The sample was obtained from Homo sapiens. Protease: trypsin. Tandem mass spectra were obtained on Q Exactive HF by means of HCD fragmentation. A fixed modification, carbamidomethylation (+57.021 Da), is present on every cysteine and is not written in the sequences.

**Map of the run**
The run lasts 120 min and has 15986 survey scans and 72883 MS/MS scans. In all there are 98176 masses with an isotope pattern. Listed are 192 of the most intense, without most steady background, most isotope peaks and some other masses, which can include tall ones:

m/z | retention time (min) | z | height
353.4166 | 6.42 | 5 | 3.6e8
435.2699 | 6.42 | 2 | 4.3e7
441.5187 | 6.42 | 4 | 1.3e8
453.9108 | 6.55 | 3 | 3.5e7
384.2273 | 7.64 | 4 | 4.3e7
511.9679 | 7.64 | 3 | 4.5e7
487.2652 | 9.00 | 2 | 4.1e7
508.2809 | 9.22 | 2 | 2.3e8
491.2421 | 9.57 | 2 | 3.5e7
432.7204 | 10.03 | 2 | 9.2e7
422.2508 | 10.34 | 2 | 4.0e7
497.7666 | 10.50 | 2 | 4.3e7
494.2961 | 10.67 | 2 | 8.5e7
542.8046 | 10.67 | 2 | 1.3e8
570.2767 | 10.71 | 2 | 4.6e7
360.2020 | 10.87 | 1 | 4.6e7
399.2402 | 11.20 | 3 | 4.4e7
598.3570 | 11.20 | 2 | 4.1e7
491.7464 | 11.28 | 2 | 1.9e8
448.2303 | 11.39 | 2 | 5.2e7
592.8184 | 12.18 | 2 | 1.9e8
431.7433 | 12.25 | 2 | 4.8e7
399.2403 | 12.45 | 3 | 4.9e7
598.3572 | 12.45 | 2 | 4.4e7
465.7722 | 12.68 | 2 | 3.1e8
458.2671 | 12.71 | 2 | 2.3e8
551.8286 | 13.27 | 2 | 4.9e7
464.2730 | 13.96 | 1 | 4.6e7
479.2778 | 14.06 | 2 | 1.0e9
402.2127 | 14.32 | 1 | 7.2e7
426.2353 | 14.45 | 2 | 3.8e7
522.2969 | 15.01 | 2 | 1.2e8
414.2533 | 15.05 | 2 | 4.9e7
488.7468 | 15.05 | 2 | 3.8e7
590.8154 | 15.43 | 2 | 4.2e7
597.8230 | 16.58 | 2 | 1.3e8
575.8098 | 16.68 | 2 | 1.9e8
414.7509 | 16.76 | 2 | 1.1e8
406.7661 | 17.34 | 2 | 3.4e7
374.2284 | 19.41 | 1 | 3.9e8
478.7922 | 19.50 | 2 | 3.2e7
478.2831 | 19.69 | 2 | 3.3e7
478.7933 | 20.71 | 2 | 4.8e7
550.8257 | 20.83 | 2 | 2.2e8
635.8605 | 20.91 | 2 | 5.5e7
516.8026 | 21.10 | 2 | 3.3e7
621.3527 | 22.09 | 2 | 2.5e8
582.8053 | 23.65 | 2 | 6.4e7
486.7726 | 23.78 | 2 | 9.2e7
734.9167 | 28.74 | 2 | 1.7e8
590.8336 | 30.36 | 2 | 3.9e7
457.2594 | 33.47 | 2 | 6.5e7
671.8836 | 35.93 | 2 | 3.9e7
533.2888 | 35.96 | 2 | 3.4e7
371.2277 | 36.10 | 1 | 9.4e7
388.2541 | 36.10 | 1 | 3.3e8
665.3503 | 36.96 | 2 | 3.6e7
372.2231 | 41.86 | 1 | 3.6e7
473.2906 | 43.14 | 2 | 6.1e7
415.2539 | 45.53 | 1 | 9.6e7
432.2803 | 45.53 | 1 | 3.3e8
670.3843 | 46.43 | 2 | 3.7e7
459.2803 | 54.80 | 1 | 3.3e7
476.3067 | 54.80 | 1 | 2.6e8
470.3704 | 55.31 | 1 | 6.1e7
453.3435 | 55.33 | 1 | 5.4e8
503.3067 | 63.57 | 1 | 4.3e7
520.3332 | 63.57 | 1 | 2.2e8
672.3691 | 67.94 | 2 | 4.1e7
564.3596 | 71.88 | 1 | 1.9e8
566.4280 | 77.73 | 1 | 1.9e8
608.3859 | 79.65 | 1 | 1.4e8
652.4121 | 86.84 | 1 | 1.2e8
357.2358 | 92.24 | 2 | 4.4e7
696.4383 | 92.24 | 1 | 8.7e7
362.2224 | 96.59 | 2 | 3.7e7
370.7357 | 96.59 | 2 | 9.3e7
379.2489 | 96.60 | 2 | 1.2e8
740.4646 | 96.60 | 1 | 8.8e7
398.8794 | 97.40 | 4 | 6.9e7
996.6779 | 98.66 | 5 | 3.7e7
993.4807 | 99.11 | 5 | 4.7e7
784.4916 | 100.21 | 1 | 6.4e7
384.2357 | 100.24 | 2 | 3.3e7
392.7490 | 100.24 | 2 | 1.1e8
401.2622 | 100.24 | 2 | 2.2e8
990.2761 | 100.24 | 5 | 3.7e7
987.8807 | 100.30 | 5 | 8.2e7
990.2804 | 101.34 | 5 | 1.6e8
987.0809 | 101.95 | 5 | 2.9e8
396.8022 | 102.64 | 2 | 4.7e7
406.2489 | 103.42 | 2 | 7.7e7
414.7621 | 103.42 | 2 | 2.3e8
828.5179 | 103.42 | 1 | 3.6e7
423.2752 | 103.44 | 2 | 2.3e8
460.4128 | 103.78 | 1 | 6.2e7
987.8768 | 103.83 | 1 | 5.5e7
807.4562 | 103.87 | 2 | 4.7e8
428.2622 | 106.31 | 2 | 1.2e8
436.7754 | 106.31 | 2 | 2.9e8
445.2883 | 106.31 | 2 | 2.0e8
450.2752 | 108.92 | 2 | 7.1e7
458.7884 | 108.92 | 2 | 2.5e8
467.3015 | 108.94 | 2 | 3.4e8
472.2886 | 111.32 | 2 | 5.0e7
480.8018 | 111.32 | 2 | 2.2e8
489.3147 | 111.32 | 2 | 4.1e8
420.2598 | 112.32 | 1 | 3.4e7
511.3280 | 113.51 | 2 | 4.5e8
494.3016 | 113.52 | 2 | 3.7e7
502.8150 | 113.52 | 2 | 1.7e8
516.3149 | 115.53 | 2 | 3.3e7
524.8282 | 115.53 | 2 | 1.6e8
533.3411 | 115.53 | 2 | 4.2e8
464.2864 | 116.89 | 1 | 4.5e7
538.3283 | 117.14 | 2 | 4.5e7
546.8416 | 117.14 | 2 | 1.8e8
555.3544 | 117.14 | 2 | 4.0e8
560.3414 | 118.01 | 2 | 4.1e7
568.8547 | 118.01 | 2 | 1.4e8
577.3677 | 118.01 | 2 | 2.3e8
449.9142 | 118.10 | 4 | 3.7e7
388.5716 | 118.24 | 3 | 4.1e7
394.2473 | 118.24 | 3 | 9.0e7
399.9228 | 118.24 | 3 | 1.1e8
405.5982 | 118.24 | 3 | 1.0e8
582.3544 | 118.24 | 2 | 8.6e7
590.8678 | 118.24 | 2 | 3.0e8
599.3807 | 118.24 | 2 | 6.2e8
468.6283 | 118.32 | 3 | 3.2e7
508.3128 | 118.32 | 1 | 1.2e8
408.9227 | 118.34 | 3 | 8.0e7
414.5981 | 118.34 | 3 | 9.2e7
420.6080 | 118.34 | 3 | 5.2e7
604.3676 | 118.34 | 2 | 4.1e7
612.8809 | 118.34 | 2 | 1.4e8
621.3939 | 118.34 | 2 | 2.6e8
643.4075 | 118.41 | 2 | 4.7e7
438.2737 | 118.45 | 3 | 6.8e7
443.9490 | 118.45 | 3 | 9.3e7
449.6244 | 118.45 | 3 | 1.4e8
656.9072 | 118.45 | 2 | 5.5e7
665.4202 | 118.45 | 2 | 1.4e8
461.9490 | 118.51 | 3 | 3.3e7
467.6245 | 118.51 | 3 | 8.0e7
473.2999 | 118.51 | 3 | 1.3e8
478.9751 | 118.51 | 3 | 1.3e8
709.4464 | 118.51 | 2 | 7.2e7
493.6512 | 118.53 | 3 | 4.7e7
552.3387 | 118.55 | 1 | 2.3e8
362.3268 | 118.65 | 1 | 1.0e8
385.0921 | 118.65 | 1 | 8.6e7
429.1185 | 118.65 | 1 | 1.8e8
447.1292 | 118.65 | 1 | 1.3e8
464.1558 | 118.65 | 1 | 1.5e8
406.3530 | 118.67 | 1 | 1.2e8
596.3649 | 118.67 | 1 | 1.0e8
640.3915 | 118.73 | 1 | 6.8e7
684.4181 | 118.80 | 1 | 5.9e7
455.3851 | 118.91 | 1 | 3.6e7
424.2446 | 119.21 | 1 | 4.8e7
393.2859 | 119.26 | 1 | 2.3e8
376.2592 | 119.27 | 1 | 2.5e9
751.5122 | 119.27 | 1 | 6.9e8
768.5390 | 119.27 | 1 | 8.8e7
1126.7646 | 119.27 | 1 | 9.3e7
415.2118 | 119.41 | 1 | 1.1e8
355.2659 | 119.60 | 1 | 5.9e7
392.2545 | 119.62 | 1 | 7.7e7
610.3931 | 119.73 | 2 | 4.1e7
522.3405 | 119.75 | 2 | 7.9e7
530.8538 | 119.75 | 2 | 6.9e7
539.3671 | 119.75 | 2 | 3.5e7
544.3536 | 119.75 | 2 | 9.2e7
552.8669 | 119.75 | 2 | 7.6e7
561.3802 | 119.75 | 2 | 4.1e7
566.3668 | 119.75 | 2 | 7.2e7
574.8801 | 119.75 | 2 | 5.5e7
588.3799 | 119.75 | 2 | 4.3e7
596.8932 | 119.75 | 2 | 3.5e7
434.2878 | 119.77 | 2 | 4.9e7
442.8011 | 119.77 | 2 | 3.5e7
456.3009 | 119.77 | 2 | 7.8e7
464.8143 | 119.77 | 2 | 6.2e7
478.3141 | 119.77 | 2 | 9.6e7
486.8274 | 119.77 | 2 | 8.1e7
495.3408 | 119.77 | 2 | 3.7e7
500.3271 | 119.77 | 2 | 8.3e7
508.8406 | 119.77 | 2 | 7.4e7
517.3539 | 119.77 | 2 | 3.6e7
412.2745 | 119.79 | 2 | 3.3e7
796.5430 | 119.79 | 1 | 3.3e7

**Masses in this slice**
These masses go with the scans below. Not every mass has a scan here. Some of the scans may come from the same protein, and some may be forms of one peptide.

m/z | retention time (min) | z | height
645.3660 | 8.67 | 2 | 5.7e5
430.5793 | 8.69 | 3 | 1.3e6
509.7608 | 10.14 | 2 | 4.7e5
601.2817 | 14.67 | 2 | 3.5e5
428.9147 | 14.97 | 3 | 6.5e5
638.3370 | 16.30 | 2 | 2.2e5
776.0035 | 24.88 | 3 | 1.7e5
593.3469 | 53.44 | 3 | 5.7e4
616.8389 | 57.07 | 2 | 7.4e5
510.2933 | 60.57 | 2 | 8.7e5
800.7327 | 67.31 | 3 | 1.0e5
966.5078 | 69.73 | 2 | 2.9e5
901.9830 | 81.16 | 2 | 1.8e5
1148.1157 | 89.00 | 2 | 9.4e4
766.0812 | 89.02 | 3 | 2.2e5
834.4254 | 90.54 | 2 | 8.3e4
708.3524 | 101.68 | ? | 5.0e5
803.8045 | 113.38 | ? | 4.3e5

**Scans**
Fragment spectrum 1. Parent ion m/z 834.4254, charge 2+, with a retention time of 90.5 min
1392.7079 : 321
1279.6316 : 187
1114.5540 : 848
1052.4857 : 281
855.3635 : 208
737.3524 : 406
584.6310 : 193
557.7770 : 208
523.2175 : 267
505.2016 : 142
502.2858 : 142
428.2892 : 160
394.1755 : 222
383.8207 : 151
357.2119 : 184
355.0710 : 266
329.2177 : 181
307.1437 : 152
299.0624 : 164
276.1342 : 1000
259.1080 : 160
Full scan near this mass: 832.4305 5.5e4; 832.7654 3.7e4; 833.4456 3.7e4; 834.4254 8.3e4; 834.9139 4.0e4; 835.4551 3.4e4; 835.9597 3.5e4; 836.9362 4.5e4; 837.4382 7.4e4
Peak labels:
mz,ion
259.1080,b2-NH3
276.1342,b2
307.1437,y2
394.1755,y3
505.2016,y4-H2O
523.2175,y4
737.3524,y6
1052.4857,y8
1279.6316,y10
1392.7079,y11
Best match: FQLNLDK[+72.0211]TIESCK (prob. 75%)
From: MYND-type zinc finger-containing chromatin reader ZMYND8 (ZMYND8, Q9ULU4), if the peptide is right

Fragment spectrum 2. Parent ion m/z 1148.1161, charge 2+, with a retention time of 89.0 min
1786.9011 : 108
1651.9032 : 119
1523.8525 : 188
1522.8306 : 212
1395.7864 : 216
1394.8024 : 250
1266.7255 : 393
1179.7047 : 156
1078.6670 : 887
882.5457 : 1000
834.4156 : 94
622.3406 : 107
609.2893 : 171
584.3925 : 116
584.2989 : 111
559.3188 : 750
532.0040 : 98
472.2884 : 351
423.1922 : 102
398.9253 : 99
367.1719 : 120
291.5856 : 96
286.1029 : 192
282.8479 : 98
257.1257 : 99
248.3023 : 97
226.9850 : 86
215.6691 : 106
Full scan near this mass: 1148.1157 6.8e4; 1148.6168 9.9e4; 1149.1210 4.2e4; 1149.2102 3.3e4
Peak labels:
mz,ion
257.1257,internal QQ
472.2884,y3
559.3188,y4
882.5457,y7
1078.6670,y9
1179.7047,y10
1266.7255,y11
1394.8024,y12
1522.8306,y13
Best match: ELSESVQQQSTPVPLISPK[+72.0211]R (prob. 40%)
From: MYND-type zinc finger-containing chromatin reader ZMYND8 (ZMYND8, Q9ULU4), if the peptide is right

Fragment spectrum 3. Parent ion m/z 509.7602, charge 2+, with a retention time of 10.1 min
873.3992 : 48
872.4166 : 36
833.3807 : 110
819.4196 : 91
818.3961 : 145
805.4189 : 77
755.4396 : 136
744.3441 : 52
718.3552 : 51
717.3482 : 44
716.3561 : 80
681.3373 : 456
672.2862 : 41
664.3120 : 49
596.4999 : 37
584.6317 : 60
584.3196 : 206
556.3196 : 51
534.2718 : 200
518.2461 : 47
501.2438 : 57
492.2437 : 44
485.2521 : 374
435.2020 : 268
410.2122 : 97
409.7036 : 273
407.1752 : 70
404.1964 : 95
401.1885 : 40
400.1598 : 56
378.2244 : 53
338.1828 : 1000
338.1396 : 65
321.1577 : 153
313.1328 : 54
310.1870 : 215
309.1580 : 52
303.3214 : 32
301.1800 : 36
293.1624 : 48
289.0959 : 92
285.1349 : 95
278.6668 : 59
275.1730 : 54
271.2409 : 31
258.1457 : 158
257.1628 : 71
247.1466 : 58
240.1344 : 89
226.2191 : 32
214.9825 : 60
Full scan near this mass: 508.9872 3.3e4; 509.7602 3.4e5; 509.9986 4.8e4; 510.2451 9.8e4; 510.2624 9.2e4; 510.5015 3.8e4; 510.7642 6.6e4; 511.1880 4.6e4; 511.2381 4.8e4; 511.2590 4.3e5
Peak labels:
mz,ion
247.1466,internal FV
257.1628,y2-H2O
258.1457,y2-NH3
275.1730,y2
285.1349,internal HF
289.0959,internal CQ
310.1870,a2
321.1577,b2-NH3
338.1828,b2
401.1885,y6-NH3^2
407.1752,internal FVC
409.7036,y6^2
435.2020,y3
485.2521,b3
501.2438,p-NH3^2
534.2718,y4
584.3196,b4
664.3120,y5-NH3
681.3373,y5
716.3561,a5
744.3441,b5
818.3961,y6
872.4166,b6
Best match: K[+72.0211]HFVCQK (prob. 90%)
From: Phosphatidylinositol 5-phosphate 4-kinase type-2 beta (PIP4K2B, P78356)

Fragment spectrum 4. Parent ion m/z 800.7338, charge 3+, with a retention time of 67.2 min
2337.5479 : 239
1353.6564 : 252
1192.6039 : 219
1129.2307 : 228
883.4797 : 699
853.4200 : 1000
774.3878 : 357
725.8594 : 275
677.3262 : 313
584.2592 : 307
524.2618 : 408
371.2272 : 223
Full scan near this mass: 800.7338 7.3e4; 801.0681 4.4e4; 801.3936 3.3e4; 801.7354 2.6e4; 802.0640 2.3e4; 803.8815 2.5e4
Peak labels:
mz,ion
524.2618,b10^2
677.3262,y10^2
725.8594,y11^2
774.3878,y12^2
853.4200,b8
883.4797,y6
1192.6039,y9-CH4SO
1353.6564,y10
Best match: GGRPNEIEPPPPEM[+15.9949]PPWQK[+72.0211]R (prob. 35%)
From: Protein FAM98A (FAM98A, Q8NCA5) (or a close relative), if the peptide is right

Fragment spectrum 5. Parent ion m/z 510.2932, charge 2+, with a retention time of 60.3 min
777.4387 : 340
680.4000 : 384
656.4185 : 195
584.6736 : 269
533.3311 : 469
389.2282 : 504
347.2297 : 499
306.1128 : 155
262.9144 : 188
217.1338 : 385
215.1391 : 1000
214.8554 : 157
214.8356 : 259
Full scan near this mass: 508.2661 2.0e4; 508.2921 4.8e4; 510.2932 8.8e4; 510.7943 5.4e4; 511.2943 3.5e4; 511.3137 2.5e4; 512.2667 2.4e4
Peak labels:
mz,ion
215.1391,a2
347.2297,y2
389.2282,y6^2
533.3311,y4
680.4000,y5
Best match: EIPFSVK[+72.0211]K (prob. 65%) / EIPFSVKK[+72.0211] (prob. 10%)
Localization is not certain.
From: MYND-type zinc finger-containing chromatin reader ZMYND8 (ZMYND8, Q9ULU4), if the peptide is right

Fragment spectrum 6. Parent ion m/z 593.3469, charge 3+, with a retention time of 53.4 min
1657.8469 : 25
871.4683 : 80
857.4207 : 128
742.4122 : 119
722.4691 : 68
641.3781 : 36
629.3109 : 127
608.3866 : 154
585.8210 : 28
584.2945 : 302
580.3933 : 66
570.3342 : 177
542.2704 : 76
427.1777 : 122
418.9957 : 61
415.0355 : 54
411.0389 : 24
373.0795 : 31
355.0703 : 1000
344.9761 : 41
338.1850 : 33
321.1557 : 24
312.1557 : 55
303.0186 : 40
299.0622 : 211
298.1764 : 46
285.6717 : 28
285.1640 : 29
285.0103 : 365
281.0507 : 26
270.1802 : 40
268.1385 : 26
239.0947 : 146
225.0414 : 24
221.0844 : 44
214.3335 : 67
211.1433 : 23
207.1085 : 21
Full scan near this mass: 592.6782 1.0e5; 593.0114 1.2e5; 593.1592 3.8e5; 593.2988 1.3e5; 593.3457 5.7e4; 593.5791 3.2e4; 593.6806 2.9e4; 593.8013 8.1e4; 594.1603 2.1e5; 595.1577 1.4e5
Peak labels:
mz,ion
268.1385,b2-NH3
285.1640,b2
285.6717,y5^2
570.3342,y5
580.3933,a5
608.3866,b5
641.3781,y6
742.4122,y7
871.4683,y8
Best match: QRPLLPK[+72.0211]ETAPAVQR as its M+2 isotope (prob. 40%)
From: MYND-type zinc finger-containing chromatin reader ZMYND8 (ZMYND8, Q9ULU4), if the peptide is right

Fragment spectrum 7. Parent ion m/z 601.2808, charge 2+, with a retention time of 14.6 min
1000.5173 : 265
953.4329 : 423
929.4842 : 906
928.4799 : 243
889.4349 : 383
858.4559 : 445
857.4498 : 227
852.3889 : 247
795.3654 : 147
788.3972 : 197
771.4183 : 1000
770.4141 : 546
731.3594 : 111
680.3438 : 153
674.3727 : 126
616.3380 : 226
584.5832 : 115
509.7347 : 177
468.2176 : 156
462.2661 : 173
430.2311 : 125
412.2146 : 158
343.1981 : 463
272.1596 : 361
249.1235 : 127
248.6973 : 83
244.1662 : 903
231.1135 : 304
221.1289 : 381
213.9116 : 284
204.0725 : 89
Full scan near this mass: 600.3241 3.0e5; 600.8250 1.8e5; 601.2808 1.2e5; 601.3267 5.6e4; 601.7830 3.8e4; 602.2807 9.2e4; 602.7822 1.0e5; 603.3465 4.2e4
Peak labels:
mz,ion
221.1289,a2
231.1135,b2-H2O
249.1235,b2
462.2661,y3
468.2176,y8-H2O^2
616.3380,y5-CH4SO
680.3438,y5
795.3654,y6
852.3889,y7
889.4349,y8-CH4SO
953.4329,y8
Best match: FTTGDAM[+15.9949]SK[+72.0211]R (prob. 90%)
From: Coactosin-like protein (COTL1, Q14019)

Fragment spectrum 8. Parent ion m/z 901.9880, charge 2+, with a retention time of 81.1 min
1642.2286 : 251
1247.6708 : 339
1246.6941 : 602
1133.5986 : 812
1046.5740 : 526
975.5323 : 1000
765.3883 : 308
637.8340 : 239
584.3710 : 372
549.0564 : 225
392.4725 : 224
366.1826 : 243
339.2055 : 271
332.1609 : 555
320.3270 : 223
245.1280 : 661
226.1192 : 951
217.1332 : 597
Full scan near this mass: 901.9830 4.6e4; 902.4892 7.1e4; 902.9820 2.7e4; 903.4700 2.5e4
Peak labels:
mz,ion
217.1332,a2
226.1192,internal PQ
245.1280,b2
332.1609,b3
765.3883,y6
975.5323,y8
1046.5740,y9
1133.5986,y10
1246.6941,y11
Best match: PFSPQLSAPITTK[+72.0211]TDK (prob. 35%) / PFSPQLSAPITTKTDK[+72.0211] (prob. 5%)
Localization is not certain.
From: MYND-type zinc finger-containing chromatin reader ZMYND8 (ZMYND8, Q9ULU4), if the peptide is right

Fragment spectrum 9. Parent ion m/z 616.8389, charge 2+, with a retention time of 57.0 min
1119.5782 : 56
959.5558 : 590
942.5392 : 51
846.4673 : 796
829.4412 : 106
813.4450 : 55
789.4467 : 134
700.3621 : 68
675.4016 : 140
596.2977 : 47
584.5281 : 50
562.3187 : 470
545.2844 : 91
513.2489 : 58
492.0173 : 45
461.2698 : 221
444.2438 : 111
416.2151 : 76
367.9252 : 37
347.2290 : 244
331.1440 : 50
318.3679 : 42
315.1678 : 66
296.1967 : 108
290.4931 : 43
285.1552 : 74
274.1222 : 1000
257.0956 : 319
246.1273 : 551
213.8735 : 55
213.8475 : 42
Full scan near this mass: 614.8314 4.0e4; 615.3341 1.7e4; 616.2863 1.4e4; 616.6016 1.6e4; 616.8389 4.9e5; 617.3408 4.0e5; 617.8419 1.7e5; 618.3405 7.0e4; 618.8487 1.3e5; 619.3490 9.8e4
Peak labels:
mz,ion
246.1273,a2
274.1222,b2
285.1552,internal IGN
315.1678,internal NK[+72.0211]
331.1440,internal CIG
347.2290,y2
416.2151,internal TNK[+72.0211]
444.2438,y3-NH3
461.2698,y3
562.3187,y4
675.4016,y5
789.4467,y6
829.4412,y7-NH3
846.4673,y7
959.5558,y8
1119.5782,y9
Best match: LCIGNITNK[+72.0211]K (prob. 90%)
From: Adaptin ear-binding coat-associated protein 1 (NECAP1, Q8NC96)

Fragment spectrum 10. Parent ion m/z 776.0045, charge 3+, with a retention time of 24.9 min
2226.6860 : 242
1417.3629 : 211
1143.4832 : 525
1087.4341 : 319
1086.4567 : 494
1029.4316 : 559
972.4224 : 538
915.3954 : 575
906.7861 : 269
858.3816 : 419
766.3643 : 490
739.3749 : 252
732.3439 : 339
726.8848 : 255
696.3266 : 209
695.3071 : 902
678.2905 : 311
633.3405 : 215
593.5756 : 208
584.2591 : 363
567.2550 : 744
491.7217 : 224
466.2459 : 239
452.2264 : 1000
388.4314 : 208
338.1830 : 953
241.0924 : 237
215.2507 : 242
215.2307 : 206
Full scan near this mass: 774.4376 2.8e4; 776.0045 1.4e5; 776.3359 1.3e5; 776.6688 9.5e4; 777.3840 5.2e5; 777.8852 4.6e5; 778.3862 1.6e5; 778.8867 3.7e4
Peak labels:
mz,ion
338.1830,b2
452.2264,y4
466.2459,b3
491.7217,b8^2
567.2550,y5
678.2905,y6-NH3
695.3071,y6
766.3643,b6
858.3816,y7
915.3954,y8
972.4224,y9
1029.4316,y10
1086.4567,y11
1143.4832,y12
Best match: K[+72.0211]HQGGWTDGGSGGGGGYQDGGYR (prob. 90%)
From: Protein FAM98A (FAM98A, Q8NCA5)

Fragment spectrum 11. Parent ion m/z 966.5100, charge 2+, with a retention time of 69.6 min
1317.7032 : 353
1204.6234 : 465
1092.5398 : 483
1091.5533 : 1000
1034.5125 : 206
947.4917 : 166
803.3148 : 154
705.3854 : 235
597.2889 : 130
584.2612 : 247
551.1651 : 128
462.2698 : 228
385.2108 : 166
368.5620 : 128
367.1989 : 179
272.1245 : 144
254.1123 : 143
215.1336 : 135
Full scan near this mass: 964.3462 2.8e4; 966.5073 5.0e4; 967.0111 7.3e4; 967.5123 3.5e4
Peak labels:
mz,ion
254.1123,internal PSS-H2O
272.1245,internal PSS
462.2698,y3
597.2889,b6-H2O
705.3854,y6
947.4917,y8
1034.5125,y9
1091.5533,y10
1204.6234,y11
1317.7032,y12
Best match: ETPSSILLGSNQGSVSK[+72.0211]R (prob. 40%)
From: a variant or close relative of MYND-type zinc finger-containing chromatin reader ZMYND8 (ZMYND8, Q9ULU4), if the peptide is right

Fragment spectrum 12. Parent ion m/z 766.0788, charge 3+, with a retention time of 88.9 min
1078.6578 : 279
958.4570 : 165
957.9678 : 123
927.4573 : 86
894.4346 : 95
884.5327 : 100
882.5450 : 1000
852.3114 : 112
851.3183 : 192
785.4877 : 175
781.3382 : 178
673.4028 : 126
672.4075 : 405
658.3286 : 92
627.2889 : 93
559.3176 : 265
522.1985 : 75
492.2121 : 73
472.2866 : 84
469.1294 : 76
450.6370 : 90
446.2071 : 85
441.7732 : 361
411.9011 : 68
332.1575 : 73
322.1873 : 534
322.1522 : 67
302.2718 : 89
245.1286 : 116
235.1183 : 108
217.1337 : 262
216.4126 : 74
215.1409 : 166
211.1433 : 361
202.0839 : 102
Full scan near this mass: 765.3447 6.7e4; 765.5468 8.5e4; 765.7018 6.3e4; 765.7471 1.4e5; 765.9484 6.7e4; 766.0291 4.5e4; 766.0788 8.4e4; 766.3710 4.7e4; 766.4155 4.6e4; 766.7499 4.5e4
Peak labels:
mz,ion
211.1433,internal PL
215.1409,a2
441.7732,y7^2
472.2866,y3
559.3176,y4
627.2889,b6-H2O
672.4075,y5
785.4877,y6
882.5450,y7
1078.6578,y9
Best match: ELSESVQQQSTPVPLISPK[+72.0211]R as its M+1 isotope (prob. 40%)
From: MYND-type zinc finger-containing chromatin reader ZMYND8 (ZMYND8, Q9ULU4), if the peptide is right

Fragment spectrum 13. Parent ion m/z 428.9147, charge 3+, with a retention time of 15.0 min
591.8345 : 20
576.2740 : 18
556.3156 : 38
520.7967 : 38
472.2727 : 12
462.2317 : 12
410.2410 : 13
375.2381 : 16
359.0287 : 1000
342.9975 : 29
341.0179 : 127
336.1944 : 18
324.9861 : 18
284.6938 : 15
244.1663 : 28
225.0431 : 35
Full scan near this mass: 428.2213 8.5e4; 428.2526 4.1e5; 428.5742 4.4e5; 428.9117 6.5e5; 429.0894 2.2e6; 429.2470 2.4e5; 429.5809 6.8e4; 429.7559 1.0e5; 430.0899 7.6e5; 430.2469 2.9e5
Peak labels:
mz,ion
462.2317,y4
576.2740,y5
Best match: K[+72.0211]KPGLLNSNNK (prob. 35%) / KK[+72.0211]PGLLNSNNK (prob. 5%)
Localization is not certain.
From: MYND-type zinc finger-containing chromatin reader ZMYND8 (ZMYND8, Q9ULU4), if the peptide is right

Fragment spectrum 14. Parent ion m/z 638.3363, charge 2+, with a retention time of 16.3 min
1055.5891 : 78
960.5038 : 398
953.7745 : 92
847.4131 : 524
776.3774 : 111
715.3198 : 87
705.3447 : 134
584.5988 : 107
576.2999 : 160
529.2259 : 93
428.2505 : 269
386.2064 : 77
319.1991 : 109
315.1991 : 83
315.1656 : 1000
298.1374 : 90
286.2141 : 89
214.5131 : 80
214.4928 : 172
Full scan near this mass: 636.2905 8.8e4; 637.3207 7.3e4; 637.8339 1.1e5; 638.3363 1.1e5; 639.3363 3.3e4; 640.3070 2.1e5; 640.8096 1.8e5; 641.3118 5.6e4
Peak labels:
mz,ion
298.1374,b3-NH3
315.1656,b3
428.2505,b4
576.2999,y4
847.4131,y7
960.5038,y8
Best match: GKELEAADK[+72.0211]NK as its M+1 isotope (prob. 30%) / GKELEAADKNK[+72.0211] as its M+1 isotope (prob. 10%)
Localization is not certain.
From: Membrane-associated guanylate kinase, WW and PDZ domain-containing protein 3 (MAGI3, Q5TCQ9), if the peptide is right

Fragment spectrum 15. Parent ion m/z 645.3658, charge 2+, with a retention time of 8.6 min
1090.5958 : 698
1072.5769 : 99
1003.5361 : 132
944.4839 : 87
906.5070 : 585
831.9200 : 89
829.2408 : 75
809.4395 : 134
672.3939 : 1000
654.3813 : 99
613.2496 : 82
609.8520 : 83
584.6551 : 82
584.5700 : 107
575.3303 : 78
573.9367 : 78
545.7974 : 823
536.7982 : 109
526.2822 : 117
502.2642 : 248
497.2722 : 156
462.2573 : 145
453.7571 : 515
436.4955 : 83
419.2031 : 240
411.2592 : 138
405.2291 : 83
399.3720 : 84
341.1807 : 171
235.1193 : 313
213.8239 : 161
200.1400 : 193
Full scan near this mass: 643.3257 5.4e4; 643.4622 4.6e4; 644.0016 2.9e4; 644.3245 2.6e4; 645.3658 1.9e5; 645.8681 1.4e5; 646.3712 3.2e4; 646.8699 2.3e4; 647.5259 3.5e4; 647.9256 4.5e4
Peak labels:
mz,ion
200.1400,b2
235.1193,internal PH
405.2291,y6^2
411.2592,internal PIK[+72.0211]
419.2031,internal PSPH
453.7571,y7^2
462.2573,y3
497.2722,y8^2
536.7982,y9-H2O^2
545.7974,y9^2
609.8520,y10^2
654.3813,y5-H2O
672.3939,y5
906.5070,y7
1072.5769,y9-H2O
1090.5958,y9
Best match: AKPSPHPIK[+72.0211]DK (prob. 60%) / AKPSPHPIKDK[+72.0211] (prob. 10%)
Localization is not certain.
From: MYND-type zinc finger-containing chromatin reader ZMYND8 (ZMYND8, Q9ULU4), if the peptide is right

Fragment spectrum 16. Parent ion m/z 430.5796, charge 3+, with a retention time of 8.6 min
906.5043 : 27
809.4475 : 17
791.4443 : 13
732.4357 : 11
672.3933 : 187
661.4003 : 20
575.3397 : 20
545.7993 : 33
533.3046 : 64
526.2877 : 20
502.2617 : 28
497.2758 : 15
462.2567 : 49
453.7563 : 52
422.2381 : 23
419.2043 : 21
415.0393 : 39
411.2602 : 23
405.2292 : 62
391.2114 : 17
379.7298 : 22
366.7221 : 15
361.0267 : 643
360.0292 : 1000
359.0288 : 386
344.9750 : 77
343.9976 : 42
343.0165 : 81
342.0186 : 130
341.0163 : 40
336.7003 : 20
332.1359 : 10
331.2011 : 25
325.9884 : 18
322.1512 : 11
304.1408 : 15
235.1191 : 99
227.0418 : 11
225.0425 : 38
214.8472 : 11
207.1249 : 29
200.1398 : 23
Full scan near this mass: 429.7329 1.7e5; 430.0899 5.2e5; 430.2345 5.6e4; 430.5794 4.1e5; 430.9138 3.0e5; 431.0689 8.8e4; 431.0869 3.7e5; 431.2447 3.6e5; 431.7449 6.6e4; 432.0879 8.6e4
Peak labels:
mz,ion
200.1398,b2
336.7003,y5^2
405.2292,y6^2
453.7563,y7^2
462.2567,y3
497.2758,y8^2
545.7993,y9^2
575.3397,y4
672.3933,y5
791.4443,y6-H2O
809.4475,y6
906.5043,y7
Best match: AKPSPHPIK[+72.0211]DK (prob. 35%)
From: MYND-type zinc finger-containing chromatin reader ZMYND8 (ZMYND8, Q9ULU4), if the peptide is right

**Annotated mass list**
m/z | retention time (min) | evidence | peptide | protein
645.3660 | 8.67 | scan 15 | AKPSPHPIK[+72.0211]DK (uncertain) | ZMYND8, if the peptide is right
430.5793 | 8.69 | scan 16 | AKPSPHPIK[+72.0211]DK (only a guess) | ZMYND8, if the peptide is right
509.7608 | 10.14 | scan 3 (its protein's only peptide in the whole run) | K[+72.0211]HFVCQK | PIP4K2B (rests on one peptide)
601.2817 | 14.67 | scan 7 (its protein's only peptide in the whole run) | FTTGDAM[+15.9949]SK[+72.0211]R | COTL1 (rests on one peptide)
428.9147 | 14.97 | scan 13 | K[+72.0211]KPGLLNSNNK (only a guess) | ZMYND8, if the peptide is right
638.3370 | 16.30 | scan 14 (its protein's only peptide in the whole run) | GKELEAADK[+72.0211]NK as its M+1 isotope (only a guess) | MAGI3, if the peptide is right (rests on one peptide)
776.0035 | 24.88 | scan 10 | K[+72.0211]HQGGWTDGGSGGGGGYQDGGYR | FAM98A
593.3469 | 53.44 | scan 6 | QRPLLPK[+72.0211]ETAPAVQR as its M+2 isotope (only a guess) | ZMYND8, if the peptide is right
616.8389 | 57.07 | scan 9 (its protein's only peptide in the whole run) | LCIGNITNK[+72.0211]K | NECAP1 (rests on one peptide)
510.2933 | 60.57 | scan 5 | EIPFSVK[+72.0211]K (uncertain) | ZMYND8, if the peptide is right
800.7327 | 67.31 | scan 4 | GGRPNEIEPPPPEM[+15.9949]PPWQK[+72.0211]R (only a guess) | FAM98A (or a close relative), if the peptide is right
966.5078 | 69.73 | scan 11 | ETPSSILLGSNQGSVSK[+72.0211]R (only a guess) | a variant or close relative of ZMYND8, if the peptide is right
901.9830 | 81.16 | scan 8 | PFSPQLSAPITTK[+72.0211]TDK (only a guess) | ZMYND8, if the peptide is right
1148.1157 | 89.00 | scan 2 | ELSESVQQQSTPVPLISPK[+72.0211]R (only a guess) | ZMYND8, if the peptide is right
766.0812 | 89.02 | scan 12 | ELSESVQQQSTPVPLISPK[+72.0211]R as its M+1 isotope (only a guess) | ZMYND8, if the peptide is right
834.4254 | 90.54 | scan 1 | FQLNLDK[+72.0211]TIESCK (uncertain) | ZMYND8, if the peptide is right
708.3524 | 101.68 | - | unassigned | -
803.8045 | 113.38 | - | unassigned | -